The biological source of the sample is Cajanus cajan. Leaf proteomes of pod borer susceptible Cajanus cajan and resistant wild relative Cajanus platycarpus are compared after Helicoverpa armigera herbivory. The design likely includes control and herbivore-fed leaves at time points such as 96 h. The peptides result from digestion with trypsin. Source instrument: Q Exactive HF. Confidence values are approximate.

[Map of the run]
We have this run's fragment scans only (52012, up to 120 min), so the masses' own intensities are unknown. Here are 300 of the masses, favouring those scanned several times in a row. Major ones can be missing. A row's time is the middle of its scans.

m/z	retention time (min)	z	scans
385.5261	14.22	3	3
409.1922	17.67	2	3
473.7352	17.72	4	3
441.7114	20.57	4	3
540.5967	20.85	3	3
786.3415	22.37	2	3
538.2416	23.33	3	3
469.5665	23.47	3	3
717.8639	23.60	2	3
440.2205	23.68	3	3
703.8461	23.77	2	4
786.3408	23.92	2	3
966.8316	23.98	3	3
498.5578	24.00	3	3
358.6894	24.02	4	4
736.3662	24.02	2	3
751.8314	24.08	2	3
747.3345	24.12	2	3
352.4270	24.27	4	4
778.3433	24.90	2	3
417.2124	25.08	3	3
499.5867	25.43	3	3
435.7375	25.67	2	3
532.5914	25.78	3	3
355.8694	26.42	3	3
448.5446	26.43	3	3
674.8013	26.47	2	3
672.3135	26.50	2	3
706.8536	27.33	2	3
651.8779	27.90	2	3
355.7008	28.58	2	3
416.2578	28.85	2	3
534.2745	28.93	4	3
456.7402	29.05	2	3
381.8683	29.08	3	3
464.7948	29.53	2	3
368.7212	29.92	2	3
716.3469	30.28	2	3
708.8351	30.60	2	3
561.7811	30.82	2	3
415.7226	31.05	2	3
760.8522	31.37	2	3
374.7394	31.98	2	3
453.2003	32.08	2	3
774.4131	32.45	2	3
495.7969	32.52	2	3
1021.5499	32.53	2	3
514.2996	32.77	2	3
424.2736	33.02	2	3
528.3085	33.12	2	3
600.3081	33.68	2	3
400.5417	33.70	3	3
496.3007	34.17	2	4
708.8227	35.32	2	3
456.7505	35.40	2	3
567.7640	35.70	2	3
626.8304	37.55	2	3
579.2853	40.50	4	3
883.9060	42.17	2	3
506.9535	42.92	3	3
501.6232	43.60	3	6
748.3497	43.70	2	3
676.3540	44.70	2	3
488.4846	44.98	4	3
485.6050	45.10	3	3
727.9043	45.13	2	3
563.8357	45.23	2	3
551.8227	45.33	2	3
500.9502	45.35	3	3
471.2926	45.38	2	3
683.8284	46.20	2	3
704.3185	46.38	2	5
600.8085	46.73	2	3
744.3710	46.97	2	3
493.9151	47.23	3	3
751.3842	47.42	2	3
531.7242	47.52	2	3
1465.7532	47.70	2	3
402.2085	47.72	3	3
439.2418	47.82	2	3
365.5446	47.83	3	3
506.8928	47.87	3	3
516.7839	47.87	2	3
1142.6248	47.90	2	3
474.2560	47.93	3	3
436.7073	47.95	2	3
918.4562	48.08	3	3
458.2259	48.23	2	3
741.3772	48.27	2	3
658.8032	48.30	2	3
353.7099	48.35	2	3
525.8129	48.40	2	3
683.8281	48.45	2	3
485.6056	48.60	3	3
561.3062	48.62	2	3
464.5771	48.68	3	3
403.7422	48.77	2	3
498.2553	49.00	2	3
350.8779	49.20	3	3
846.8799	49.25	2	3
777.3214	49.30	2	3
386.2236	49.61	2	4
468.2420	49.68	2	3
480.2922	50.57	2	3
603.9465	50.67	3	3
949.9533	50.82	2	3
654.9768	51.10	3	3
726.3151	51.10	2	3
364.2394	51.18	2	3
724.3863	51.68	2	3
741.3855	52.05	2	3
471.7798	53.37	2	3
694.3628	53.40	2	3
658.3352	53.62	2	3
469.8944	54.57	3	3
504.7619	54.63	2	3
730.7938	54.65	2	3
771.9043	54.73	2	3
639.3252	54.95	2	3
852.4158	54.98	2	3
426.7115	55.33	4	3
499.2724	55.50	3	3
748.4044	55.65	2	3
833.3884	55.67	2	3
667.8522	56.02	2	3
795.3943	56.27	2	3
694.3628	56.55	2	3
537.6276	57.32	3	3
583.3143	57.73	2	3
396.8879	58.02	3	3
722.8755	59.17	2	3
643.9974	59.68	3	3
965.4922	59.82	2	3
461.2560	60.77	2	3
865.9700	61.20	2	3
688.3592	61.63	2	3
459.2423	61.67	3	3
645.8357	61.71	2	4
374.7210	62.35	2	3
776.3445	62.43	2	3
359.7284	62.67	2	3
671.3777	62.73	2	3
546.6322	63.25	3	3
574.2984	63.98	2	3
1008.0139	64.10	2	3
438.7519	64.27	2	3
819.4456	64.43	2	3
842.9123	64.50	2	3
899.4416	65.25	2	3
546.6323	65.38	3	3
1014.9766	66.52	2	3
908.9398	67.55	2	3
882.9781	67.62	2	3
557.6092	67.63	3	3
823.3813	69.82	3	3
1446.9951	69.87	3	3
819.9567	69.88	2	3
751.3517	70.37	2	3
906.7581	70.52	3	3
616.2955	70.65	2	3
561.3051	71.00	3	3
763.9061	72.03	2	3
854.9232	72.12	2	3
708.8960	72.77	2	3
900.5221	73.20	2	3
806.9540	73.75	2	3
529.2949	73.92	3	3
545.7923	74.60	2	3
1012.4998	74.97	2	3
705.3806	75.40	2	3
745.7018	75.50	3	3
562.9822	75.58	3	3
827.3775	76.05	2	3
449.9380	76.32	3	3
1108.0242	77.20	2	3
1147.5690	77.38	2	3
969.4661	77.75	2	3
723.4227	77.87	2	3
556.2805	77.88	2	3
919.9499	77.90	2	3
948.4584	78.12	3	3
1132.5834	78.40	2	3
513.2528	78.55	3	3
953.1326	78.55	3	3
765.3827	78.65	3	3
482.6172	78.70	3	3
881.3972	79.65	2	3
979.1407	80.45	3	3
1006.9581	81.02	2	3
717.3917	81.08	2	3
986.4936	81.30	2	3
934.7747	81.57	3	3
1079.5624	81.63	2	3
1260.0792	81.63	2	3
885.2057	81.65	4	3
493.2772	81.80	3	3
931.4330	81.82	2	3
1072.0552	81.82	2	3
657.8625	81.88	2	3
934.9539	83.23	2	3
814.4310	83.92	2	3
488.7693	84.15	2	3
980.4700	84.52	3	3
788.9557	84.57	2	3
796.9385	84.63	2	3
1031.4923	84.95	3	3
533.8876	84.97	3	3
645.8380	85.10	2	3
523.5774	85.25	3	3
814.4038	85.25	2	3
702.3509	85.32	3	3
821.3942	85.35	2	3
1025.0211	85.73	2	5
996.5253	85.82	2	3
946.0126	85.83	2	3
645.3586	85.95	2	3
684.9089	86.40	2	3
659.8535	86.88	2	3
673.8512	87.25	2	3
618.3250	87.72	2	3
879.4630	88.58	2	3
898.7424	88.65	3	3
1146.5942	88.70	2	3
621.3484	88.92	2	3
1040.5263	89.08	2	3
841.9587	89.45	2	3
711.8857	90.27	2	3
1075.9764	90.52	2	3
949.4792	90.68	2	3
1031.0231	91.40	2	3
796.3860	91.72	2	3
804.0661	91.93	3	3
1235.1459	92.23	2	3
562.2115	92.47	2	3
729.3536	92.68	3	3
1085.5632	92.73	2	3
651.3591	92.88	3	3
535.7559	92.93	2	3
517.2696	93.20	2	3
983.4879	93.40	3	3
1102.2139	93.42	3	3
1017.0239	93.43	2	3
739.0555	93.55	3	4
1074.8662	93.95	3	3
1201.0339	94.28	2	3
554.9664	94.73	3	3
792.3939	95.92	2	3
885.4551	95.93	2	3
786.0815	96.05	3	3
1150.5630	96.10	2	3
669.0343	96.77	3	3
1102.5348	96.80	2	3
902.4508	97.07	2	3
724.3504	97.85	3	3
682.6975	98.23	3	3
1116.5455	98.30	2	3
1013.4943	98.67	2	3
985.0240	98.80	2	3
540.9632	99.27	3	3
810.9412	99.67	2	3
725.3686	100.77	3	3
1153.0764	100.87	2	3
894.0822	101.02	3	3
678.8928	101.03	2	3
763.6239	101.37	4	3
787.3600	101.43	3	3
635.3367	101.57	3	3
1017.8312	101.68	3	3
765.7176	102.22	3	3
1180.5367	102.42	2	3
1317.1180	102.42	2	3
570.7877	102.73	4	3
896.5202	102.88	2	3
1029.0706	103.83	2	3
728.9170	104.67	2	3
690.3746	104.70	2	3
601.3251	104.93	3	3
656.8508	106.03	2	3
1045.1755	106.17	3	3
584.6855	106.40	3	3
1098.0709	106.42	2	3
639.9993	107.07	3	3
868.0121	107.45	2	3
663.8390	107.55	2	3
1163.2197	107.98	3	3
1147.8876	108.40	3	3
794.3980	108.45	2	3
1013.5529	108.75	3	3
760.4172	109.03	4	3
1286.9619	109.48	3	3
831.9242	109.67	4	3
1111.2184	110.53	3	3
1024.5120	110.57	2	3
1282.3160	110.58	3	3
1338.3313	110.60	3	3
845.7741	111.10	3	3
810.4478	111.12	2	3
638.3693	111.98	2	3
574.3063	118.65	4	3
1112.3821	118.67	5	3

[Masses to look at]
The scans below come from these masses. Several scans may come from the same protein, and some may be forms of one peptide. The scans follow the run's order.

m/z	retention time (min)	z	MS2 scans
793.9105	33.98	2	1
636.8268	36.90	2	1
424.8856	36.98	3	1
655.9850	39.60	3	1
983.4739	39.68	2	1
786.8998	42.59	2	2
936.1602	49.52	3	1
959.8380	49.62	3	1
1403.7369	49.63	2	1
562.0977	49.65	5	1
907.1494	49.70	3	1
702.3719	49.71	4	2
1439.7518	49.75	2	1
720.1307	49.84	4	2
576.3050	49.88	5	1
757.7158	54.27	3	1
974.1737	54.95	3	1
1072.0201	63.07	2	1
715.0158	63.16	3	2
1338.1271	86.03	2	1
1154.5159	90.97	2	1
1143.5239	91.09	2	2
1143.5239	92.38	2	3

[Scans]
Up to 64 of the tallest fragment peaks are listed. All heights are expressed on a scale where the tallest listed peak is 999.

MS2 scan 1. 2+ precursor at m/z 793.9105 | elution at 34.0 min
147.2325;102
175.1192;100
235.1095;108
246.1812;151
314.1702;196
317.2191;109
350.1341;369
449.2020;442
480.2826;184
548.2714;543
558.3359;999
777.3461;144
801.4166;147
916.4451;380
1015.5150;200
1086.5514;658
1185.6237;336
Candidate: GTGSVVAVDQDPK(+57.02)TR
Estimated confidence: 70%
Other contenders: another sequence or form (prob. 30%)
Protein: Uncharacterized protein (KK1_035728, A0A151RJW2), if the peptide is right
Identified fragments:
175.1192 y1
558.3359 y4
801.4166 y6
916.4451 y7
1015.5150 y8
1086.5514 y9
1185.6237 y10

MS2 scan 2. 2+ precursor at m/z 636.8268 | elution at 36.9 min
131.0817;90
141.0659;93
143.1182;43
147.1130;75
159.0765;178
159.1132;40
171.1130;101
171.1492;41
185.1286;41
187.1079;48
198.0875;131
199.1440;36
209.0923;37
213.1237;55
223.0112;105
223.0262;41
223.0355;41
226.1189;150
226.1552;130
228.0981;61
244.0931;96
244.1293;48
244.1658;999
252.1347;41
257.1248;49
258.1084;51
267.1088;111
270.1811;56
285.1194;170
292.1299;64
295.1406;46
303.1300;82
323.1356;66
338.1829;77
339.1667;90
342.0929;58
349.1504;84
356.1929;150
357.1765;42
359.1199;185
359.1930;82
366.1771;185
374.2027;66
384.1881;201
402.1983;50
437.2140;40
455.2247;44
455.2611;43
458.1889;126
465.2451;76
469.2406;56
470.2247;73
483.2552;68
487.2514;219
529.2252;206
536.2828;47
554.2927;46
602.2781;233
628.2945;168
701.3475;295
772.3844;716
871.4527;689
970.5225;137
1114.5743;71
Candidate: GTGSVVAVDQDPK
Estimated confidence: 99%
Protein: Uncharacterized protein (KK1_035728, A0A151RJW2)
Identified fragments:
131.0817 a2
141.0659 b2-H2O
143.1182 internal VA-CO
147.1130 y1
159.0765 b2
159.1132 internal SV-CO
171.1130 internal VA
171.1492 internal VV-CO
187.1079 internal SV
198.0875 b3-H2O
199.1440 internal VV
226.1189 internal GSV-H2O
226.1552 y2-H2O
244.0931 internal DQ
244.1293 internal GSV
244.1658 y2
270.1811 internal VVA
285.1194 b4-H2O
303.1300 b4
359.1199 internal DQD
359.1930 y3
374.2027 a5
384.1881 b5-H2O
402.1983 b5
458.1889 internal VDQD
469.2406 y4-H2O
470.2247 y4-NH3
483.2552 b6-H2O
487.2514 y4
554.2927 b7-H2O
602.2781 y5
701.3475 y6
772.3844 y7
871.4527 y8
970.5225 y9
1114.5743 y11

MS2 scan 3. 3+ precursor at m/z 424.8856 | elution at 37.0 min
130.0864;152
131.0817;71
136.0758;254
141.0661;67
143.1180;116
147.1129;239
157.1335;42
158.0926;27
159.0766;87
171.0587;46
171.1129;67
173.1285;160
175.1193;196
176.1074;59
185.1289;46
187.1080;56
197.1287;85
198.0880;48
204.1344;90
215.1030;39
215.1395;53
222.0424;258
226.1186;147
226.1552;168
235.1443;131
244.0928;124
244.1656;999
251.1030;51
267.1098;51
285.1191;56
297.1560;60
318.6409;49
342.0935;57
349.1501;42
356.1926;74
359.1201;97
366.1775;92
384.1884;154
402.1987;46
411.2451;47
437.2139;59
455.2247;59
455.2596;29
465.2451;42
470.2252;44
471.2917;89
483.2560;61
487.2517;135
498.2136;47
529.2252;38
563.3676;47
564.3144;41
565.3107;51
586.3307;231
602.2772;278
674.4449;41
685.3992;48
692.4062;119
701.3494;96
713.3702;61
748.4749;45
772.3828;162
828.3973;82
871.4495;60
Same neutral mass as scan 2, at another charge and at about the same time. Shared peaks include that scan's b5, y1, y2, y4, y5, y6, y7 and y8.
Candidate: GTGSVVAVDQDPK
Estimated confidence: 99%
Protein: Uncharacterized protein (KK1_035728, A0A151RJW2)
Identified fragments:
130.0864 y1-NH3
131.0817 a2
141.0661 b2-H2O
143.1180 internal VA-CO
147.1129 y1
159.0766 b2
171.1129 internal VA
187.1080 internal SV
198.0880 b3-H2O
215.1030 internal VD
226.1552 y2-H2O
244.0928 internal DQ
244.1656 y2
285.1191 b4-H2O
359.1201 internal DQD
384.1884 b5-H2O
402.1987 b5
470.2252 y4-NH3
483.2560 b6-H2O
487.2517 y4
602.2772 y5
701.3494 y6
772.3828 y7
871.4495 y8

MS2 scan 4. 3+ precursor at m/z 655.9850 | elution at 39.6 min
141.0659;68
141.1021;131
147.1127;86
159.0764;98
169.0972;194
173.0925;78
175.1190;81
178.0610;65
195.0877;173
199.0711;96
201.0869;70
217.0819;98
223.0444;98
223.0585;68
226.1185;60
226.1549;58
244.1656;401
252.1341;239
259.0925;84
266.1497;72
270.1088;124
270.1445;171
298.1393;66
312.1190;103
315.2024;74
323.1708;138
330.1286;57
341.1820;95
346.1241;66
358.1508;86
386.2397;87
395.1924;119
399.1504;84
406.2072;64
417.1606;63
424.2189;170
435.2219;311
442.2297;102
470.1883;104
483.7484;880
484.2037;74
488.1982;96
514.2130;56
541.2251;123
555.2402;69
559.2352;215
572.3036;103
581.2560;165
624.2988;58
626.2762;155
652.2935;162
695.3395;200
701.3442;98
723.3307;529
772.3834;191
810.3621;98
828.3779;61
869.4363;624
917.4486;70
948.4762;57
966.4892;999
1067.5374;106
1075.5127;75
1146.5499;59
Candidate: ASEEAAPATATPPAEGEAAPK
Estimated confidence: 99%
Protein: Uncharacterized protein (KK1_035728, A0A151RJW2)
Identified fragments:
141.0659 b2-H2O
141.1021 internal AP-CO
147.1127 y1
159.0764 b2
169.0972 internal AP
173.0925 internal AT
199.0711 internal SE-H2O
201.0869 internal EA
217.0819 internal SE
226.1549 y2-H2O
244.1656 y2
252.1341 internal PAT-H2O
259.0925 internal EE
266.1497 internal PPA
270.1088 b3-H2O
270.1445 internal PAT
298.1393 internal PAE
312.1190 internal EEA-H2O
315.2024 y3
330.1286 internal EEA
341.1820 internal APAT
346.1241 internal SEE
386.2397 y4
395.1924 internal PPAE
399.1504 b4-H2O
417.1606 b4
435.2219 y9^2
442.2297 internal PATAT
470.1883 b5-H2O
483.7484 y10^2
484.2037 internal PAEGE
488.1982 b5
541.2251 b6-H2O
555.2402 internal PAEGEA
559.2352 b6
572.3036 y6
581.2560 internal PPAEGE
701.3442 y7
772.3834 y8
810.3621 b9-H2O
828.3779 b9
869.4363 y9
948.4762 y10-H2O
966.4892 y10
1067.5374 y11

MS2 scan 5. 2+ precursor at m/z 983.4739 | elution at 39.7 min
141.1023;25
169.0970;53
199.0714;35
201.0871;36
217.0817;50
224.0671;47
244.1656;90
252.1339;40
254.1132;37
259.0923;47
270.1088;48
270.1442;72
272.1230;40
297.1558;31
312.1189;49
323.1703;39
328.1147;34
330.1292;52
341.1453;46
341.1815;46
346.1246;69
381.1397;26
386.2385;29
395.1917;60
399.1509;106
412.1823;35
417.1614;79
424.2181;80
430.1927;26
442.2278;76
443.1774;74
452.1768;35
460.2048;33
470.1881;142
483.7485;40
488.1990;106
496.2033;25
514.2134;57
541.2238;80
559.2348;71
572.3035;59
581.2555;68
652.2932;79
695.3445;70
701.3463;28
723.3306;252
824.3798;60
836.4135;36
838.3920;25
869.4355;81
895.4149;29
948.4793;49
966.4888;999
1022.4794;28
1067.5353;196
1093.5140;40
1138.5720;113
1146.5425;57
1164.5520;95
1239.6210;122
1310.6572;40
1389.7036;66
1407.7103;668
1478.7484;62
The same neutral mass as scan 4, at another charge and at about the same time. Recurring here: that scan's y2, y4, y6, y7, y9, y10, y10^2 and y11.
Candidate: ASEEAAPATATPPAEGEAAPK
Estimated confidence: 99%
Protein: Uncharacterized protein (KK1_035728, A0A151RJW2)
Identified fragments:
141.1023 internal AP-CO
169.0970 internal AP
199.0714 internal SE-H2O
201.0871 internal EA
217.0817 internal SE
244.1656 y2
252.1339 internal PAT-H2O
254.1132 internal EAA-H2O
259.0923 internal EE
270.1088 b3-H2O
270.1442 internal PAT
272.1230 internal EAA
312.1189 internal EEA-H2O
328.1147 internal SEE-H2O
330.1292 internal EEA
341.1815 internal APAT
346.1246 internal SEE
386.2385 y4
395.1917 internal PPAE
399.1509 b4-H2O
417.1614 b4
442.2278 internal PATAT
460.2048 a5
470.1881 b5-H2O
483.7485 y10^2
488.1990 b5
541.2238 b6-H2O
559.2348 b6
572.3035 y6
581.2555 internal PPAEGE
701.3463 y7
869.4355 y9
948.4793 y10-H2O
966.4888 y10
1067.5353 y11
1138.5720 y12
1239.6210 y13
1310.6572 y14
1389.7036 y15-H2O
1407.7103 y15
1478.7484 y16

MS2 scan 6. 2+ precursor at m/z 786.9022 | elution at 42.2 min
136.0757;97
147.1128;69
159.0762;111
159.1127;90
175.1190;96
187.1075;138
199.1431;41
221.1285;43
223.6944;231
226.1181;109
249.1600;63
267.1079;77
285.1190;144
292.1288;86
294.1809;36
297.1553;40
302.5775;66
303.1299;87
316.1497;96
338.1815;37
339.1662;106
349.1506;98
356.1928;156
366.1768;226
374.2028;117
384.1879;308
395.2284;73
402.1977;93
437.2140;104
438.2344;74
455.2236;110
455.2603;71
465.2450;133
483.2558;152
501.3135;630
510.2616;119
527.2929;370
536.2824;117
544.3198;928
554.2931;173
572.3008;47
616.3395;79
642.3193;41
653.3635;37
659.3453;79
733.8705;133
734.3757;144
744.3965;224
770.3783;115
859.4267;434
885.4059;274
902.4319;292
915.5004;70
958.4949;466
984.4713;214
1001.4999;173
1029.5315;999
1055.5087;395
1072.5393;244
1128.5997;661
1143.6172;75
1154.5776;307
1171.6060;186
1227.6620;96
Against scan 2, this peptide measures about 300.15 Da heavier. Recurring here: scan 2's b2, b4 and b5. Shifted by that mass: that scan's y2 to 544.3198 (y4 here), y3 to 659.3453 (y5 here), y5 to 902.4319 (y7 here), y6 to 1001.4999 (y8 here), y7 to 1072.5393 (y9 here).
Candidate: GTGSVVAVDQDPK(+43.01)TR
Estimated confidence: 90%
Protein: Uncharacterized protein (KK1_035728, A0A151RJW2)
Identified fragments:
159.0762 b2
159.1127 internal SV-CO
175.1190 y1
187.1075 internal SV
199.1431 internal VV
285.1190 b4-H2O
303.1299 b4
374.2028 a5
384.1879 b5-H2O
402.1977 b5
483.2558 b6-H2O
527.2929 y4-NH3
544.3198 y4
554.2931 b7-H2O
572.3008 b7
642.3193 y5-NH3
653.3635 b8-H2O
659.3453 y5
770.3783 y6-NH3
885.4059 y7-NH3
902.4319 y7
984.4713 y8-NH3
1001.4999 y8
1055.5087 y9-NH3
1072.5393 y9
1154.5776 y10-NH3
1171.6060 y10

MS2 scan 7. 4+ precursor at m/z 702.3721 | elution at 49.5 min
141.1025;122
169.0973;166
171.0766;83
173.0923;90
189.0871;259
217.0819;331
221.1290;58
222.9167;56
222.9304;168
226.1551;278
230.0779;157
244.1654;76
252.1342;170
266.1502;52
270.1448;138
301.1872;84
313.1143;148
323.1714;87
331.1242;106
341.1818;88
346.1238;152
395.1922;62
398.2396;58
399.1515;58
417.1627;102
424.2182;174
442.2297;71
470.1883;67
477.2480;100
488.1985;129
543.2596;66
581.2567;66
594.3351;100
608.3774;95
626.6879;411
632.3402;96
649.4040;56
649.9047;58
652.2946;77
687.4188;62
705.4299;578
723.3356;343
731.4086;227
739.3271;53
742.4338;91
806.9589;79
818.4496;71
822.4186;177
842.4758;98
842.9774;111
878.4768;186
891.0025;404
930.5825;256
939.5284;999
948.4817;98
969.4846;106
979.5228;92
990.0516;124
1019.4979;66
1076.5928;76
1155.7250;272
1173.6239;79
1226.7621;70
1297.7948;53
Candidate: SEEAAPATATPPAEGEAAPKPKPPPIGPK
Estimated confidence: 99%
Protein: Uncharacterized protein (KK1_035728, A0A151RJW2)
Identified fragments:
141.1025 internal AP-CO
169.0973 internal AP
173.0923 internal AT
189.0871 a2
217.0819 b2
226.1551 y2-H2O
244.1654 y2
252.1342 internal PAT-H2O
266.1502 internal PPA
270.1448 internal PAT
301.1872 y3
341.1818 internal APAT
346.1238 b3
395.1922 internal PPAE
399.1515 b4-H2O
417.1627 b4
442.2297 internal PATAT
470.1883 b5-H2O
488.1985 b5
581.2567 internal PPAEGE
594.3351 y18^3
608.3774 y6
626.6879 y19^3
649.4040 y13^2
649.9047 y13^2+i
705.4299 y7
739.3271 b8-H2O
742.4338 y15^2
806.9589 y16^2
842.4758 y17^2
842.9774 y17^2+i
891.0025 y18^2
930.5825 y9
939.5284 y19^2
990.0516 y20^2
1155.7250 y11
1226.7621 y12
1297.7948 y13

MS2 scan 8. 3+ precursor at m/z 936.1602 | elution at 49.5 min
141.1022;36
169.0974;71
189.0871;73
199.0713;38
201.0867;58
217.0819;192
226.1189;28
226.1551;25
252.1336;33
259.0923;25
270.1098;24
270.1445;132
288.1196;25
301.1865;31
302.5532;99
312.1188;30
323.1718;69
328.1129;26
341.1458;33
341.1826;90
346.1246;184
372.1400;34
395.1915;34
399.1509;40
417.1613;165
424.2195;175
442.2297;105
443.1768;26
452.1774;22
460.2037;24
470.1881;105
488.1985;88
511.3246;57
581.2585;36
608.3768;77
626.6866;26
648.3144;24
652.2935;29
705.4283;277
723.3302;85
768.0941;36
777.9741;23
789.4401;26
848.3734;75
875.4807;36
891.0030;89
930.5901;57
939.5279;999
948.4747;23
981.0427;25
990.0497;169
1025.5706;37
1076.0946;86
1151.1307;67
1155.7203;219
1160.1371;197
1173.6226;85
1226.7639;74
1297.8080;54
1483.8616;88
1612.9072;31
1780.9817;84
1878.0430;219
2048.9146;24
Same neutral mass as scan 7, in a different charge state and at about the same time. Recurring here: scan 7's y6, y7, y11, y12, y13, y18^2, y19^2 and y20^2.
Candidate: SEEAAPATATPPAEGEAAPKPKPPPIGPK
Estimated confidence: 99%
Protein: Uncharacterized protein (KK1_035728, A0A151RJW2)
Identified fragments:
141.1022 internal AP-CO
169.0974 internal AP
189.0871 a2
199.0713 b2-H2O
201.0867 internal EA
217.0819 b2
226.1551 y2-H2O
252.1336 internal PAT-H2O
259.0923 internal EE
270.1445 internal PAT
301.1865 y3
328.1129 b3-H2O
341.1826 internal APAT
346.1246 b3
395.1915 internal PPAE
399.1509 b4-H2O
417.1613 b4
442.2297 internal PATAT
460.2037 a5
470.1881 b5-H2O
488.1985 b5
511.3246 y5
581.2585 internal PPAEGE
608.3768 y6
705.4283 y7
891.0030 y18^2
939.5279 y19^2
981.0427 y20-H2O^2
990.0497 y20^2
1025.5706 y21^2
1076.0946 y22^2
1151.1307 y24-H2O^2
1155.7203 y11
1160.1371 y24^2
1226.7639 y12
1297.8080 y13
1483.8616 y15
1612.9072 y16
1780.9817 y18
1878.0430 y19

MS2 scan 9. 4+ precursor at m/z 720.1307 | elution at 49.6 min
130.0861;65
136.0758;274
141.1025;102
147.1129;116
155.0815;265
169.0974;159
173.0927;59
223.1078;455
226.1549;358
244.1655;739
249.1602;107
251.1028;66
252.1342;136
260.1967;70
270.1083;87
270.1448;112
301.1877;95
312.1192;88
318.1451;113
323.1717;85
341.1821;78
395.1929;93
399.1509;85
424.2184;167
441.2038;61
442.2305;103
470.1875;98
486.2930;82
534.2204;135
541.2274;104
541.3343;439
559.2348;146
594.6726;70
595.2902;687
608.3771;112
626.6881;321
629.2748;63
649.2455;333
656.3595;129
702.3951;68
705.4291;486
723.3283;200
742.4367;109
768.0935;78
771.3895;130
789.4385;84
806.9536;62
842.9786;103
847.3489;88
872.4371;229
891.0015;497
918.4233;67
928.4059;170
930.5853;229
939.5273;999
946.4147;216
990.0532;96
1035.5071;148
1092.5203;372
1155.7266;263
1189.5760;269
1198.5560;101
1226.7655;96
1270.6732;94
Compared with scan 7, the neutral mass is about 71.03 Da heavier. Shared peaks include scan 7's y11, y12, y15^2, y16^2, y18^2, y19^2, y19^3 and y20^2. Moved by the same mass: scan 7's b5 to 559.2348 (b6 here).
Candidate: ASEEAAPATATPPAEGEAAPKPKPPPIGPK
Estimated confidence: 90%
Protein: Uncharacterized protein (KK1_035728, A0A151RJW2)
Identified fragments:
130.0861 y1-NH3
147.1129 y1
226.1549 y2-H2O
244.1655 y2
252.1342 internal PAT-H2O
270.1083 b3-H2O
270.1448 internal PAT
301.1877 y3
341.1821 internal APAT
395.1929 internal PPAE
399.1509 b4-H2O
442.2305 internal PATAT
470.1875 b5-H2O
541.2274 b6-H2O
559.2348 b6
608.3771 y6
626.6881 y19^3
705.4291 y7
742.4367 y15^2
806.9536 y16^2
891.0015 y18^2
930.5853 y9
939.5273 y19^2
990.0532 y20^2
1155.7266 y11
1226.7655 y12
Another precursor seems to contribute: SYPGYTDDPTVPK [z=2] - b2 251.1028, y5 541.3343, y6 656.3595, y7 771.3895, y8 872.4371, y9 1035.5071, y10 1092.5203, y11 1189.5760

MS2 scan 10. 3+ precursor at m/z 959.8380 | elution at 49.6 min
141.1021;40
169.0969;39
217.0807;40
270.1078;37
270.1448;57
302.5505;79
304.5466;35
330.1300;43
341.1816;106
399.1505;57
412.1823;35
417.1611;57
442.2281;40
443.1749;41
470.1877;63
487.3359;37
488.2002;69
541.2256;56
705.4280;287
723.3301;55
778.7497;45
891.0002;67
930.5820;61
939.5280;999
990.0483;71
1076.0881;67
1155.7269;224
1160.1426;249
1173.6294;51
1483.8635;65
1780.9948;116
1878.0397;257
The same neutral mass as scan 9, at another charge and at about the same time. Shared peaks include scan 9's y7, y9, y11, y18^2, y19^2 and y20^2.
Candidate: ASEEAAPATATPPAEGEAAPKPKPPPIGPK
Estimated confidence: 90%
Protein: Uncharacterized protein (KK1_035728, A0A151RJW2)
Identified fragments:
141.1021 internal AP-CO
169.0969 internal AP
217.0807 internal SE
270.1078 b3-H2O
270.1448 internal PAT
330.1300 internal EEA
341.1816 internal APAT
399.1505 b4-H2O
417.1611 b4
442.2281 internal PATAT
470.1877 b5-H2O
488.2002 b5
541.2256 b6-H2O
705.4280 y7
891.0002 y18^2
930.5820 y9
939.5280 y19^2
990.0483 y20^2
1076.0881 y22^2
1155.7269 y11
1160.1426 y24^2
1483.8635 y15
1780.9948 y18
1878.0397 y19

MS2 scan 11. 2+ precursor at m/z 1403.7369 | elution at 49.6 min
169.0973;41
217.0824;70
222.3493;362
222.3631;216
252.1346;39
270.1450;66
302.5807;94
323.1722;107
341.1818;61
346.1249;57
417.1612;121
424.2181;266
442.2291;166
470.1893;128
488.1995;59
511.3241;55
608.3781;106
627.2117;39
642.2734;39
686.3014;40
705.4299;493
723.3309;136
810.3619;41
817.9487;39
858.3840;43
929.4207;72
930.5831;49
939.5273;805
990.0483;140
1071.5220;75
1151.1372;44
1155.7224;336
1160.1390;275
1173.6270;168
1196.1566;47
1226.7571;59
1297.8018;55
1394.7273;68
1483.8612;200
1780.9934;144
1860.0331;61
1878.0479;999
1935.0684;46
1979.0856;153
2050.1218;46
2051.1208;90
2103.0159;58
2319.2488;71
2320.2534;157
Same neutral mass as scan 7, in a different charge state and at about the same time. Recurring here: that scan's y6, y7, y9, y11, y12, y13, y19^2 and y20^2.
Candidate: SEEAAPATATPPAEGEAAPKPKPPPIGPK
Estimated confidence: 99%
Protein: Uncharacterized protein (KK1_035728, A0A151RJW2)
Identified fragments:
169.0973 internal AP
217.0824 b2
252.1346 internal PAT-H2O
270.1450 internal PAT
341.1818 internal APAT
346.1249 b3
417.1612 b4
442.2291 internal PATAT
470.1893 b5-H2O
488.1995 b5
511.3241 y5
608.3781 y6
705.4299 y7
810.3619 b9-H2O
929.4207 b10
930.5831 y9
939.5273 y19^2
990.0483 y20^2
1151.1372 y24-H2O^2
1155.7224 y11
1160.1390 y24^2
1226.7571 y12
1297.8018 y13
1394.7273 prec-H2O^2
1483.8612 y15
1780.9934 y18
1860.0331 y19-H2O
1878.0479 y19
1979.0856 y20
2050.1218 y21
2051.1208 y21+i
2319.2488 y24
2320.2534 y24+i

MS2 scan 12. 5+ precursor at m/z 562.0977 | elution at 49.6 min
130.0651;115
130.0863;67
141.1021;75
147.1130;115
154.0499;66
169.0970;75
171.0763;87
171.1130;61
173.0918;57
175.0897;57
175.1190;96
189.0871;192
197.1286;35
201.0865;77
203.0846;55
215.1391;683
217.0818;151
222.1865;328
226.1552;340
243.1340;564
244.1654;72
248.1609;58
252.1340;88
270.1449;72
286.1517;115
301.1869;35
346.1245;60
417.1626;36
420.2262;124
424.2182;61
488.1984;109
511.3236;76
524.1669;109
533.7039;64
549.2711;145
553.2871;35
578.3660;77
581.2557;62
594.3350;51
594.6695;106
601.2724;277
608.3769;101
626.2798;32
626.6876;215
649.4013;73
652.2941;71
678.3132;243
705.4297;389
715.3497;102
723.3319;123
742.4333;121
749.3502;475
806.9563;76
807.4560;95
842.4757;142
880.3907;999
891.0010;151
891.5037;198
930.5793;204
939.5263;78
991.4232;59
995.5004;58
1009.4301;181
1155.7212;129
Same neutral mass as scan 8, at another charge and at about the same time. Shared peaks include scan 8's b5, y3, y5, y6, y7, y11, y18^2 and y19^2.
Candidate: SEEAAPATATPPAEGEAAPKPKPPPIGPK
Estimated confidence: 99%
Protein: Uncharacterized protein (KK1_035728, A0A151RJW2)
Identified fragments:
130.0863 y1-NH3
147.1130 y1
189.0871 a2
217.0818 b2
226.1552 y2-H2O
244.1654 y2
252.1340 internal PAT-H2O
270.1449 internal PAT
301.1869 y3
346.1245 b3
417.1626 b4
488.1984 b5
511.3236 y5
578.3660 y11^2
581.2557 internal PPAEGE
594.3350 y18^3
594.6695 y18^3+i
608.3769 y6
626.6876 y19^3
649.4013 y13^2
705.4297 y7
742.4333 y15^2
806.9563 y16^2
807.4560 y16^2+i
842.4757 y17^2
891.0010 y18^2
891.5037 y18^2+i
930.5793 y9
939.5263 y19^2
1155.7212 y11

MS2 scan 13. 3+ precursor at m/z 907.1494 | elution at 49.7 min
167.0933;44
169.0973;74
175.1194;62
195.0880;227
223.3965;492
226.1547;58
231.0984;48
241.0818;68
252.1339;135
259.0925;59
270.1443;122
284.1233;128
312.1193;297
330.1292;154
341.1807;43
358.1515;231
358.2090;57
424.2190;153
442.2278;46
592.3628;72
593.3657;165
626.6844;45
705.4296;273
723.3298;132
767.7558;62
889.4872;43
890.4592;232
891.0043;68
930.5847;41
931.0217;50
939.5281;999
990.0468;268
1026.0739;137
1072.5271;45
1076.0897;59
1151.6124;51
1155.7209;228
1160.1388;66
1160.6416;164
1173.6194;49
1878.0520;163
Compared with scan 12, this peptide measures about 87.03 Da lighter. The peaks in common include scan 12's y7, y9, y11, y18^2 and y19^2. Shifted by that mass: scan 12's b3 to 259.0925 (b2 here), b4 to 330.1292 (b3 here).
Candidate: EEAAPATATPPAEGEAAPKPKPPPIGPK
Estimated confidence: 90%
Protein: Uncharacterized protein (KK1_035728, A0A151RJW2)
Identified fragments:
169.0973 internal AP
226.1547 y2-H2O
231.0984 a2
241.0818 b2-H2O
252.1339 internal PAT-H2O
259.0925 b2
270.1443 internal PAT
312.1193 b3-H2O
330.1292 b3
341.1807 internal APAT
442.2278 internal PATAT
705.4296 y7
723.3298 b8-H2O
891.0043 y18^2
930.5847 y9
931.0217 y19-NH3^2
939.5281 y19^2
990.0468 y20^2
1076.0897 y22^2
1151.6124 y24-NH3^2
1155.7209 y11
1160.1388 y24^2
1160.6416 y24^2+i
1878.0520 y19

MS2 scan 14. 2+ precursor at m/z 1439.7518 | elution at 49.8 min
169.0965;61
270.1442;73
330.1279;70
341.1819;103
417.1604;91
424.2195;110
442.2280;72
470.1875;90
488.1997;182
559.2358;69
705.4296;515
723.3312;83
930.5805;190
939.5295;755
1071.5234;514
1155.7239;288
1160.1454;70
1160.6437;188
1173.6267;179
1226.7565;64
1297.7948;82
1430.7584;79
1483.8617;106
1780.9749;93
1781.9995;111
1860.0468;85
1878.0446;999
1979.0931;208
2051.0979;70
Candidate: ASEEAAPATATPPAEGEAAPKPKPPPIGPK as its M+1 isotope
Estimated confidence: 90%
Protein: Uncharacterized protein (KK1_035728, A0A151RJW2)
Identified fragments:
169.0965 internal AP
270.1442 internal PAT
330.1279 internal EEA
341.1819 internal APAT
417.1604 b4
442.2280 internal PATAT
470.1875 b5-H2O
488.1997 b5
559.2358 b6
705.4296 y7
930.5805 y9
939.5295 y19^2
1155.7239 y11
1160.1454 y24^2
1160.6437 y24^2+i
1226.7565 y12
1297.7948 y13
1430.7584 prec-NH3^2
1483.8617 y15
1780.9749 y18
1860.0468 y19-H2O
1878.0446 y19
1979.0931 y20

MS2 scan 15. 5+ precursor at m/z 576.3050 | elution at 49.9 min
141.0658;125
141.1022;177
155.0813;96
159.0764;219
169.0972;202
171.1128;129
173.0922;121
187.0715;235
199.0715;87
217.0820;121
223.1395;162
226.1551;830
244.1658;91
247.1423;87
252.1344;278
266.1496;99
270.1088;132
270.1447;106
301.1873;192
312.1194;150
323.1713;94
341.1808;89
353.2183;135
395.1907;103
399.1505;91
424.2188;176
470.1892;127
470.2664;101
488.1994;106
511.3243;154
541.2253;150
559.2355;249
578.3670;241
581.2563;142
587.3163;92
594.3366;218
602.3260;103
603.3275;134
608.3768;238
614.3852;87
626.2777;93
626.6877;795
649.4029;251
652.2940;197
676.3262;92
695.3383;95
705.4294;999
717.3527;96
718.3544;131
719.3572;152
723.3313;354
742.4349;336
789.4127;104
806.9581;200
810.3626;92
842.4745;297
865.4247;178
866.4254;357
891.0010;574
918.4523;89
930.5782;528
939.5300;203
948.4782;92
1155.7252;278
Same neutral mass as scan 10, in a different charge state and at about the same time. Shared peaks include scan 10's b5, y7, y9, y11, y18^2 and y19^2.
Candidate: ASEEAAPATATPPAEGEAAPKPKPPPIGPK
Estimated confidence: 99%
Protein: Uncharacterized protein (KK1_035728, A0A151RJW2)
Identified fragments:
141.0658 b2-H2O
141.1022 internal AP-CO
155.0813 internal GP
159.0764 b2
169.0972 internal AP
171.1128 internal IG
173.0922 internal AT
187.0715 internal EG
199.0715 internal SE-H2O
217.0820 internal SE
226.1551 y2-H2O
244.1658 y2
252.1344 internal PAT-H2O
266.1496 internal PPA
270.1088 b3-H2O
270.1447 internal PAT
301.1873 y3
341.1808 internal APAT
353.2183 y7^2
395.1907 internal PPAE
399.1505 b4-H2O
470.1892 b5-H2O
488.1994 b5
511.3243 y5
541.2253 b6-H2O
559.2355 b6
578.3670 y11^2
581.2563 internal PPAEGE
594.3366 y18^3
608.3768 y6
626.6877 y19^3
649.4029 y13^2
705.4294 y7
742.4349 y15^2
806.9581 y16^2
810.3626 b9-H2O
842.4745 y17^2
891.0010 y18^2
930.5782 y9
939.5300 y19^2
1155.7252 y11

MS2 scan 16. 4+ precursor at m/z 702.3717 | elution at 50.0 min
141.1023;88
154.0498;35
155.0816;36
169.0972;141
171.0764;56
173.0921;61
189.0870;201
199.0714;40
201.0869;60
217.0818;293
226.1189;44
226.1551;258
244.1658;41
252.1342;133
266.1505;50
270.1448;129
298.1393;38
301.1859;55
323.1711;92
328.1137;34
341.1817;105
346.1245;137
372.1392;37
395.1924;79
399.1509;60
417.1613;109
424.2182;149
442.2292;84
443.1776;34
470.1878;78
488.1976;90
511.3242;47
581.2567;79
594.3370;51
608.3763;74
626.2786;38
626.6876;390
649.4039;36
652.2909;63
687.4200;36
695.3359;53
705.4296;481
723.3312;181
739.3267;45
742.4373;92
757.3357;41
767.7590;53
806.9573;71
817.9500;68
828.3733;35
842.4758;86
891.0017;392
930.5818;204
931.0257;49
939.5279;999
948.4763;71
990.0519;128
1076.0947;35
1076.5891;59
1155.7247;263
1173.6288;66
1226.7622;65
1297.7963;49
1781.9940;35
The same neutral mass as scan 8, in a different charge state and at about the same time. Recurring here: that scan's y7, y11, y12, y13, y18^2, y19^2, y20^2 and y22^2.
Candidate: SEEAAPATATPPAEGEAAPKPKPPPIGPK
Estimated confidence: 99%
Protein: Uncharacterized protein (KK1_035728, A0A151RJW2)
Identified fragments:
141.1023 internal AP-CO
155.0816 internal GP
169.0972 internal AP
173.0921 internal AT
189.0870 a2
199.0714 b2-H2O
201.0869 internal EA
217.0818 b2
226.1551 y2-H2O
244.1658 y2
252.1342 internal PAT-H2O
266.1505 internal PPA
270.1448 internal PAT
298.1393 internal PAE
301.1859 y3
328.1137 b3-H2O
341.1817 internal APAT
346.1245 b3
395.1924 internal PPAE
399.1509 b4-H2O
417.1613 b4
442.2292 internal PATAT
470.1878 b5-H2O
488.1976 b5
511.3242 y5
581.2567 internal PPAEGE
594.3370 y18^3
608.3763 y6
626.6876 y19^3
649.4039 y13^2
705.4296 y7
739.3267 b8-H2O
742.4373 y15^2
757.3357 b8
806.9573 y16^2
828.3733 b9
842.4758 y17^2
891.0017 y18^2
930.5818 y9
939.5279 y19^2
990.0519 y20^2
1076.0947 y22^2
1076.5891 y22^2+i
1155.7247 y11
1226.7622 y12
1297.7963 y13

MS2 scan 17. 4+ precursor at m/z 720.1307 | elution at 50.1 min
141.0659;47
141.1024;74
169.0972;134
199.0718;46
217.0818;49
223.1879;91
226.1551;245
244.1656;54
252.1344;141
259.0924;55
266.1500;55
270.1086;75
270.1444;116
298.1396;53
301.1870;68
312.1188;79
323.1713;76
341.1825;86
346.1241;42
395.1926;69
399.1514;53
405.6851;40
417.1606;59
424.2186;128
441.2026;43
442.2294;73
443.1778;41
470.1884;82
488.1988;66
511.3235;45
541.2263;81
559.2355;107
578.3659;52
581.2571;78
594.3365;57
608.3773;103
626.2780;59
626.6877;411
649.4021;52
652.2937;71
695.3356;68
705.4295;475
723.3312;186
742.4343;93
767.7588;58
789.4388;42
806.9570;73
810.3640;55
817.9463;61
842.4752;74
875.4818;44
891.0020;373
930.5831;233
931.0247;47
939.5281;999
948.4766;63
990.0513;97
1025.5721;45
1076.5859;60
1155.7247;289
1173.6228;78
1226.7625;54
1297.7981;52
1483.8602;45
The same precursor as scan 9. Shared peaks include that scan's y11, y12, y15^2, y16^2, y18^2, y19^2, y19^3 and y20^2.
Candidate: ASEEAAPATATPPAEGEAAPKPKPPPIGPK
Estimated confidence: 99%
Protein: Uncharacterized protein (KK1_035728, A0A151RJW2)
Identified fragments:
141.0659 b2-H2O
141.1024 internal AP-CO
169.0972 internal AP
199.0718 internal SE-H2O
217.0818 internal SE
226.1551 y2-H2O
244.1656 y2
252.1344 internal PAT-H2O
259.0924 internal EE
266.1500 internal PPA
270.1086 b3-H2O
270.1444 internal PAT
298.1396 internal PAE
301.1870 y3
341.1825 internal APAT
346.1241 internal SEE
395.1926 internal PPAE
399.1514 b4-H2O
417.1606 b4
442.2294 internal PATAT
470.1884 b5-H2O
488.1988 b5
511.3235 y5
541.2263 b6-H2O
559.2355 b6
578.3659 y11^2
581.2571 internal PPAEGE
594.3365 y18^3
608.3773 y6
626.6877 y19^3
649.4021 y13^2
705.4295 y7
742.4343 y15^2
806.9570 y16^2
810.3640 b9-H2O
842.4752 y17^2
891.0020 y18^2
930.5831 y9
939.5281 y19^2
990.0513 y20^2
1025.5721 y21^2
1155.7247 y11
1226.7625 y12
1297.7981 y13
1483.8602 y15

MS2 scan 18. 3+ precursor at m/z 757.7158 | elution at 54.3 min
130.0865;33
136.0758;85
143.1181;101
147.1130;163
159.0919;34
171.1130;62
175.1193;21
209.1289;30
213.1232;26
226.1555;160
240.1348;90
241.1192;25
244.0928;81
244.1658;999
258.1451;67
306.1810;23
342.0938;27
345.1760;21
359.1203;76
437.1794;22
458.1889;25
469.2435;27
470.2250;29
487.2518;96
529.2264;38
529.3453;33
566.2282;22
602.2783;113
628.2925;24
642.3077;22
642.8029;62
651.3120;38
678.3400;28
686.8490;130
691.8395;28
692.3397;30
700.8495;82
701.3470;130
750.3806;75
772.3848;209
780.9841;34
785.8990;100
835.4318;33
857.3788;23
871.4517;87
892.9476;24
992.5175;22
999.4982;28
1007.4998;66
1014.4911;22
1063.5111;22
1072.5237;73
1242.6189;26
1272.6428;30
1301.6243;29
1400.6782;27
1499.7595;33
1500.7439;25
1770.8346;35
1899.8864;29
Compared with scan 2, this peptide measures about 998.49 Da heavier. The peaks in common include scan 2's y1, y2, y4, y5, y6, y7 and y8. Moved by the same mass: that scan's b4 to 1301.6243 (b11 here), b5 to 1400.6782 (b12 here).
Candidate: KESYWYK(+14.02)GTGSVVAVDQDPK
Estimated confidence: 90%
Protein: Uncharacterized protein (KK1_035728, A0A151RJW2)
Identified fragments:
130.0865 y1-NH3
136.0758 immonium Y
143.1181 internal VA-CO
147.1130 y1
159.0919 immonium W
171.1130 internal VA
226.1555 y2-H2O
240.1348 b2-H2O
241.1192 b2-NH3
244.0928 internal DQ
244.1658 y2
258.1451 b2
306.1810 internal YK(+14.02)
345.1760 b3
359.1203 internal DQD
437.1794 internal SYW
458.1889 internal VDQD
469.2435 y4-H2O
470.2250 y4-NH3
487.2518 y4
566.2282 internal ESYW
602.2783 y5
642.3077 b11-H2O^2
642.8029 b11-NH3^2
651.3120 b11^2
691.8395 b12-H2O^2
692.3397 b12-NH3^2
700.8495 b12^2
701.3470 y6
750.3806 b13^2
772.3848 y7
785.8990 b14^2
835.4318 b15^2
857.3788 b6
871.4517 y8
892.9476 b16^2
999.4982 b7
1007.4998 y18^2
1014.4911 b18^2
1063.5111 y19-NH3^2
1272.6428 y13
1301.6243 b11
1400.6782 b12
1499.7595 b13

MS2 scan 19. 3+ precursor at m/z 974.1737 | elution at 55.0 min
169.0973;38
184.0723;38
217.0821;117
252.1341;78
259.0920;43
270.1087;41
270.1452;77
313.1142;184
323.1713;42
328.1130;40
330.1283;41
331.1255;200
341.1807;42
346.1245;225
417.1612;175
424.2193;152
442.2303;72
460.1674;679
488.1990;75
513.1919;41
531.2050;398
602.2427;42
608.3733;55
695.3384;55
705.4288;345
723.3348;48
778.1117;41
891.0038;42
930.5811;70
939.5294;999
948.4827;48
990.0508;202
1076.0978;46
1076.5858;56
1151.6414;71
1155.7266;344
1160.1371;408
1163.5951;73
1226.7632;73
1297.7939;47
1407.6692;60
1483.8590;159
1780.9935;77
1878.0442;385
Against scan 9, the neutral mass is about 43.01 Da heavier. The peaks in common include scan 9's y6, y7, y9, y11, y12, y18^2, y19^2 and y20^2. Moved by the same mass: that scan's b6 to 602.2427.
Candidate: (+43.01)-ASEEAAPATATPPAEGEAAPKPKPPPIGPK
Estimated confidence: 80%
Other contenders: another sequence or form (prob. 20%)
Protein: Uncharacterized protein (KK1_035728, A0A151RJW2), if the peptide is right
Identified fragments:
169.0973 internal AP
184.0723 b2-H2O
217.0821 internal SE
252.1341 internal PAT-H2O
259.0920 internal EE
270.1452 internal PAT
313.1142 b3-H2O
328.1130 internal SEE-H2O
330.1283 internal EEA
331.1255 b3
341.1807 internal APAT
346.1245 internal SEE
417.1612 internal SEEA
442.2303 internal PATAT
460.1674 b4
513.1919 b5-H2O
531.2050 b5
602.2427 b6
608.3733 y6
705.4288 y7
891.0038 y18^2
930.5811 y9
939.5294 y19^2
990.0508 y20^2
1076.0978 y22^2
1155.7266 y11
1160.1371 y24^2
1226.7632 y12
1297.7939 y13
1483.8590 y15
1780.9935 y18
1878.0442 y19

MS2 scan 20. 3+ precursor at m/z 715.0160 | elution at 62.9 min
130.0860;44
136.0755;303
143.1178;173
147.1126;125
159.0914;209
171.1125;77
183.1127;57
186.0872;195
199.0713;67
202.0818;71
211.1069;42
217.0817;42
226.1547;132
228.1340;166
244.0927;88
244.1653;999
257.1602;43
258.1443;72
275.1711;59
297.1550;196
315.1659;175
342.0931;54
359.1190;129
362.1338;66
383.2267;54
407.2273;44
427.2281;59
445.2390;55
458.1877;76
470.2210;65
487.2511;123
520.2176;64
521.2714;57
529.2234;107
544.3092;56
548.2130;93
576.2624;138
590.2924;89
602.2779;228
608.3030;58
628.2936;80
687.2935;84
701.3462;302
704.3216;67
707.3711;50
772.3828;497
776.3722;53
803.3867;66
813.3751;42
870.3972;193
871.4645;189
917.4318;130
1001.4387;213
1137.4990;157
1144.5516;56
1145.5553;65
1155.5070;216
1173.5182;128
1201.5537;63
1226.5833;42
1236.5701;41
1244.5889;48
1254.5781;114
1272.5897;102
Relative to scan 18, the neutral mass is about 128.10 Da lighter. Recurring here: scan 18's y1, y2, y4, y5, y6 and y7. Shifted by that mass: scan 18's b3 to 217.0817 (b2 here), b11 to 1173.5182 (b10 here), b12 to 1272.5897 (b11 here).
Candidate: ESYWYK(+14.02)GTGSVVAVDQDPK
Estimated confidence: 80%
Other contenders: another sequence or form (prob. 20%)
Protein: Uncharacterized protein (KK1_035728, A0A151RJW2), if the peptide is right
Identified fragments:
130.0860 y1-NH3
136.0755 immonium Y
143.1178 internal VA-CO
147.1126 y1
159.0914 immonium W
171.1125 internal VA
199.0713 b2-H2O
217.0817 b2
226.1547 y2-H2O
244.0927 internal DQ
244.1653 y2
359.1190 internal DQD
362.1338 b3-H2O
427.2281 y8-H2O^2
458.1877 internal VDQD
470.2210 y4-NH3
487.2511 y4
548.2130 b4-H2O
602.2779 y5
701.3462 y6
772.3828 y7
1155.5070 b10-H2O
1173.5182 b10
1244.5889 a11
1254.5781 b11-H2O
1272.5897 b11

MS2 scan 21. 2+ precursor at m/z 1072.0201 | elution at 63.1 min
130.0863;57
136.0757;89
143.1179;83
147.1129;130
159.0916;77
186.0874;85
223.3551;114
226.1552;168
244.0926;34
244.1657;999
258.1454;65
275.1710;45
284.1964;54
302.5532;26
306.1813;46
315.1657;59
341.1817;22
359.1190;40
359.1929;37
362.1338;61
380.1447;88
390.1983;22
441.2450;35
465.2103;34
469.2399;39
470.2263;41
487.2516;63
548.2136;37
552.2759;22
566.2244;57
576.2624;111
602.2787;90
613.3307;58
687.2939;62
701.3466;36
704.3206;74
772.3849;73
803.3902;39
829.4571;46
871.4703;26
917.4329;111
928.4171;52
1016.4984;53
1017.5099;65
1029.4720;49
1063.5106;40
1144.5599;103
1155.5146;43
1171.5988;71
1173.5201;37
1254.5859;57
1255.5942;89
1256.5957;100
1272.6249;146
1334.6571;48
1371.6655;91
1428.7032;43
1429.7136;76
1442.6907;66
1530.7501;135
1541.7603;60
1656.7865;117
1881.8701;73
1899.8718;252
Against scan 18, this peptide measures about 128.10 Da lighter. Recurring here: that scan's y1, y2, y4, y5, y6 and y7. Shifted by that mass: that scan's b11 to 1173.5201 (b10 here), b13 to 1371.6655 (b12 here).
Candidate: ESYWYK(+14.02)GTGSVVAVDQDPK
Estimated confidence: 90%
Protein: Uncharacterized protein (KK1_035728, A0A151RJW2)
Identified fragments:
130.0863 y1-NH3
136.0757 immonium Y
147.1129 y1
159.0916 immonium W
226.1552 y2-H2O
244.0926 internal DQ
244.1657 y2
306.1813 internal YK(+14.02)
341.1817 y3-H2O
359.1190 internal DQD
359.1929 y3
362.1338 b3-H2O
380.1447 b3
469.2399 y4-H2O
470.2263 y4-NH3
487.2516 y4
548.2136 b4-H2O
566.2244 b4
602.2787 y5
701.3466 y6
772.3849 y7
928.4171 b7
1029.4720 b8
1063.5106 prec-NH3^2
1155.5146 b10-H2O
1173.5201 b10
1254.5859 b11-H2O
1371.6655 b12
1442.6907 b13
1541.7603 b14
1656.7865 b15
1881.8701 b17-H2O
1899.8718 b17

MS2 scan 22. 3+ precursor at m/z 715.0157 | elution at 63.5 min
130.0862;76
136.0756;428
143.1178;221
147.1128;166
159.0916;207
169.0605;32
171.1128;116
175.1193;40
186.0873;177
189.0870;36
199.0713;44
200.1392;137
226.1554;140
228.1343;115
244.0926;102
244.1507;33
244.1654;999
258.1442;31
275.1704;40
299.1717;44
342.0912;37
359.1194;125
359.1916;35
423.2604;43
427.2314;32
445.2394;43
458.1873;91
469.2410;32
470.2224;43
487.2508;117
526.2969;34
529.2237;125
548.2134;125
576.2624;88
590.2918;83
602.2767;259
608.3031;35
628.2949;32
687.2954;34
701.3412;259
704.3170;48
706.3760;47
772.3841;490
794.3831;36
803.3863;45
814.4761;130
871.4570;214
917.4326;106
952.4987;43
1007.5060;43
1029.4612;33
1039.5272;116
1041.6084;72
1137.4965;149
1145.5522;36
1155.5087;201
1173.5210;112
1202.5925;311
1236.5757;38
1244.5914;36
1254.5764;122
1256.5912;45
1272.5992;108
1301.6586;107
The same neutral mass as scan 21, at another charge and at about the same time. Shared peaks include that scan's b10, y1, y2, y3, y4, y5, y6 and y7.
Candidate: ESYWYK(+14.02)GTGSVVAVDQDPK
Estimated confidence: 85%
Other contenders: another sequence or form (prob. 15%)
Protein: Uncharacterized protein (KK1_035728, A0A151RJW2)
Identified fragments:
130.0862 y1-NH3
136.0756 immonium Y
143.1178 internal VA-CO
147.1128 y1
159.0916 immonium W
171.1128 internal VA
189.0870 a2
199.0713 b2-H2O
200.1392 internal K(+14.02)G
226.1554 y2-H2O
244.0926 internal DQ
244.1654 y2
359.1194 internal DQD
359.1916 y3
458.1873 internal VDQD
469.2410 y4-H2O
470.2224 y4-NH3
487.2508 y4
548.2134 b4-H2O
602.2767 y5
701.3412 y6
772.3841 y7
871.4570 y8
952.4987 y9-H2O
1007.5060 y18^2
1029.4612 b8
1155.5087 b10-H2O
1173.5210 b10
1244.5914 a11
1254.5764 b11-H2O
1272.5992 b11

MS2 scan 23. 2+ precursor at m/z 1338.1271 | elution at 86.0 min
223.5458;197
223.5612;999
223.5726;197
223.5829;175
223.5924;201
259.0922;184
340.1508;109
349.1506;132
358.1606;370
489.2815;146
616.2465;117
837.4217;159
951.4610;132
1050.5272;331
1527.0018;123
Candidate: FNKVNYANVSTNNYALDEIEEVE
Estimated confidence: 60%
Other contenders: another sequence or form (prob. 40%)
Protein: Uncharacterized protein (KK1_035728, A0A151RJW2), if the peptide is right
Identified fragments:
349.1506 internal NYA
358.1606 y3-H2O
489.2815 b4
837.4217 b7
951.4610 b8
1050.5272 b9

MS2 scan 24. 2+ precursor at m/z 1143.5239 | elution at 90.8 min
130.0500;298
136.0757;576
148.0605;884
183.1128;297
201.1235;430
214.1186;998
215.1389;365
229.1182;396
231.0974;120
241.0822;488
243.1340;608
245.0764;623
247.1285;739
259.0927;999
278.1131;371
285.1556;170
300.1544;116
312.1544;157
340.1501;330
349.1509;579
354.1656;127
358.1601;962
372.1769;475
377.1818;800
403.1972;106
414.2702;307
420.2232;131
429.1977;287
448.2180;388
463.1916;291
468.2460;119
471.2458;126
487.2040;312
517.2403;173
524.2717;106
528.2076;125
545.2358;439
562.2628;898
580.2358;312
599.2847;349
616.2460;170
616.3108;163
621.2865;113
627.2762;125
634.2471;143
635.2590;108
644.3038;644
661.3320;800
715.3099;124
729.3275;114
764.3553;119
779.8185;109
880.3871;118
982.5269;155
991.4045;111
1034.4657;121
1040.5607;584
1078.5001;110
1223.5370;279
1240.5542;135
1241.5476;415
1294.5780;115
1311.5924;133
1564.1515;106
Candidate: VNYANVSTNNYALDEIEEVE
Estimated confidence: 90%
Protein: Uncharacterized protein (KK1_035728, A0A151RJW2)
Identified fragments:
130.0500 y1-H2O
136.0757 immonium Y
148.0605 y1
214.1186 b2
215.1389 internal EI-CO
229.1182 y2-H2O
231.0974 internal EE-CO
241.0822 internal EE-H2O
243.1340 internal EI
245.0764 internal DE
247.1285 y2
259.0927 internal EE
278.1131 internal NY
285.1556 internal ANV
300.1544 internal ALD
349.1509 internal NYA
354.1656 internal EIE-H2O
358.1601 y3-H2O
372.1769 internal EIE
377.1818 b3
420.2232 a4
429.1977 internal ALDE
448.2180 b4
463.1916 internal NYAN
471.2458 internal LDEI
487.2040 y4-H2O
545.2358 b5-NH3
562.2628 b5
644.3038 b6-NH3
661.3320 b6
729.3275 y6-H2O
1223.5370 b11-NH3
1240.5542 b11
1294.5780 b12-NH3
1311.5924 b12

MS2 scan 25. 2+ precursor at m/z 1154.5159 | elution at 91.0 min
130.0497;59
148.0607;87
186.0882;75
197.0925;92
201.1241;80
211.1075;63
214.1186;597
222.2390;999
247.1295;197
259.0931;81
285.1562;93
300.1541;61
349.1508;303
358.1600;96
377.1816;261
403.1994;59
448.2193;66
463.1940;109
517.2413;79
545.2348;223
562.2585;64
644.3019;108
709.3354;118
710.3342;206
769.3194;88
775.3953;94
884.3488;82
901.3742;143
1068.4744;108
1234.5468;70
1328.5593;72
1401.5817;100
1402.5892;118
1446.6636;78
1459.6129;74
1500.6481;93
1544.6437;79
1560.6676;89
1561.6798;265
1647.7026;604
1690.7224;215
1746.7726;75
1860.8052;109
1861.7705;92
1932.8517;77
Relative to scan 24, this peptide measures about 21.98 Da heavier. Shared peaks include that scan's b2, b3, b4, b5, y1 and y2.
Candidate: VNYANVSTNNYALDEIEEVE with a sodium ion in place of a proton (+21.982 Da) (unlocalised)
Estimated confidence: 90%
Protein: Uncharacterized protein (KK1_035728, A0A151RJW2)
Identified fragments:
130.0497 y1-H2O
148.0607 y1
186.0882 internal AN
197.0925 b2-NH3
214.1186 b2
247.1295 y2
259.0931 internal EE
285.1562 internal ANV
300.1541 internal ALD
349.1508 internal NYA
358.1600 y3-H2O
377.1816 b3
448.2193 b4
463.1940 internal NYAN
545.2348 b5-NH3
562.2585 b5
644.3019 b6-NH3
769.3194 y6
884.3488 y7
1068.4744 y9
1328.5593 y11-NH3
1459.6129 y12
1560.6676 y13
1647.7026 y14
1690.7224 b15
1746.7726 y15
1860.8052 y16
1932.8517 b17

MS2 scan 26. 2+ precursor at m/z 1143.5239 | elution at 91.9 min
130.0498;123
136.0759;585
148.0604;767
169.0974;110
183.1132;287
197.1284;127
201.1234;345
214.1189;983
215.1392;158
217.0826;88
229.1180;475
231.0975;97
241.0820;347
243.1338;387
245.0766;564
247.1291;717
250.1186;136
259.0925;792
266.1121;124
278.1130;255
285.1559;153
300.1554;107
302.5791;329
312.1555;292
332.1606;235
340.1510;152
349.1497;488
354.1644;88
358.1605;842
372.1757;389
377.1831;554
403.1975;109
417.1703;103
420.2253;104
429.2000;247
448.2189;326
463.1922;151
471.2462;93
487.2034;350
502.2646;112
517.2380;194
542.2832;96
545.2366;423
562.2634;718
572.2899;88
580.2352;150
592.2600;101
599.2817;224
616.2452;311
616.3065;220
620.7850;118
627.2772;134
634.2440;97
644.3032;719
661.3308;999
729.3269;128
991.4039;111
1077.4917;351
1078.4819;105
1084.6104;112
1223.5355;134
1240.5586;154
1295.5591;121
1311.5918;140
The same precursor as scan 24. Shared peaks include that scan's b3, b4, b5, b6, b11, b12, y1 and y2.
Candidate: VNYANVSTNNYALDEIEEVE
Estimated confidence: 99%
Protein: Uncharacterized protein (KK1_035728, A0A151RJW2)
Identified fragments:
130.0498 y1-H2O
136.0759 immonium Y
148.0604 y1
214.1189 b2
215.1392 internal EI-CO
217.0826 internal DE-CO
229.1180 y2-H2O
231.0975 internal EE-CO
241.0820 internal EE-H2O
243.1338 internal EI
245.0766 internal DE
247.1291 y2
250.1186 internal NY-CO
259.0925 internal EE
278.1130 internal NY
285.1559 internal ANV
300.1554 internal ALD
349.1497 internal NYA
354.1644 internal EIE-H2O
358.1605 y3-H2O
372.1757 internal EIE
377.1831 b3
417.1703 internal STNN
420.2253 a4
429.2000 internal ALDE
448.2189 b4
463.1922 internal NYAN
471.2462 internal LDEI
487.2034 y4-H2O
545.2366 b5-NH3
562.2634 b5
644.3032 b6-NH3
661.3308 b6
729.3269 y6-H2O
1077.4917 b10
1223.5355 b11-NH3
1240.5586 b11
1311.5918 b12

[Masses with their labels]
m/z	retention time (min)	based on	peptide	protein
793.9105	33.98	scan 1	GTGSVVAVDQDPK(+57.02)TR (uncertain)	Uncharacterized protein (A0A151RJW2), if the peptide is right
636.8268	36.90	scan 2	GTGSVVAVDQDPK	Uncharacterized protein (A0A151RJW2)
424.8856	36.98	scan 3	GTGSVVAVDQDPK	Uncharacterized protein (A0A151RJW2)
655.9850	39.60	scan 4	ASEEAAPATATPPAEGEAAPK	Uncharacterized protein (A0A151RJW2)
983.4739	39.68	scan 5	ASEEAAPATATPPAEGEAAPK	Uncharacterized protein (A0A151RJW2)
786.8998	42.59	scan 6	GTGSVVAVDQDPK(+43.01)TR	Uncharacterized protein (A0A151RJW2)
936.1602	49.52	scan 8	SEEAAPATATPPAEGEAAPKPKPPPIGPK	Uncharacterized protein (A0A151RJW2)
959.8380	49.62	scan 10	ASEEAAPATATPPAEGEAAPKPKPPPIGPK	Uncharacterized protein (A0A151RJW2)
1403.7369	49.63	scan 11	SEEAAPATATPPAEGEAAPKPKPPPIGPK	Uncharacterized protein (A0A151RJW2)
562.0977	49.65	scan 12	SEEAAPATATPPAEGEAAPKPKPPPIGPK	Uncharacterized protein (A0A151RJW2)
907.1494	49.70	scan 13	EEAAPATATPPAEGEAAPKPKPPPIGPK	Uncharacterized protein (A0A151RJW2)
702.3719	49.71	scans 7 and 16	SEEAAPATATPPAEGEAAPKPKPPPIGPK	Uncharacterized protein (A0A151RJW2)
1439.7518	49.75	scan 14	ASEEAAPATATPPAEGEAAPKPKPPPIGPK as its M+1 isotope	Uncharacterized protein (A0A151RJW2)
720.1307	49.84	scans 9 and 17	ASEEAAPATATPPAEGEAAPKPKPPPIGPK	Uncharacterized protein (A0A151RJW2)
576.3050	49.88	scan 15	ASEEAAPATATPPAEGEAAPKPKPPPIGPK	Uncharacterized protein (A0A151RJW2)
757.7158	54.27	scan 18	KESYWYK(+14.02)GTGSVVAVDQDPK	Uncharacterized protein (A0A151RJW2)
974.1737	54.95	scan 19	(+43.01)-ASEEAAPATATPPAEGEAAPKPKPPPIGPK (uncertain)	Uncharacterized protein (A0A151RJW2), if the peptide is right
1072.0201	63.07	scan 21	ESYWYK(+14.02)GTGSVVAVDQDPK	Uncharacterized protein (A0A151RJW2)
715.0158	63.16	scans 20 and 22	ESYWYK(+14.02)GTGSVVAVDQDPK	Uncharacterized protein (A0A151RJW2)
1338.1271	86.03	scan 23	FNKVNYANVSTNNYALDEIEEVE (uncertain)	Uncharacterized protein (A0A151RJW2), if the peptide is right
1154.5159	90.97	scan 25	VNYANVSTNNYALDEIEEVE with a sodium ion in place of a proton (+21.982 Da) (unlocalised)	Uncharacterized protein (A0A151RJW2)
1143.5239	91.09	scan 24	VNYANVSTNNYALDEIEEVE	Uncharacterized protein (A0A151RJW2)
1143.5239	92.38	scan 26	VNYANVSTNNYALDEIEEVE	Uncharacterized protein (A0A151RJW2)

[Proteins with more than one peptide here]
- Scans 2, 3, 4, 5, 6, 7, 8, 9, 10, 11, 12, 13, 14, 15, 16, 17, 18, 21, 22, 24, 25 and 26: 9 peptides of Uncharacterized protein (KK1_035728, A0A151RJW2). These scans cover residues 48-77, 87-108 and 118-137 of its 137 residues. Scans 1, 19, 20 and 23 may belong here too.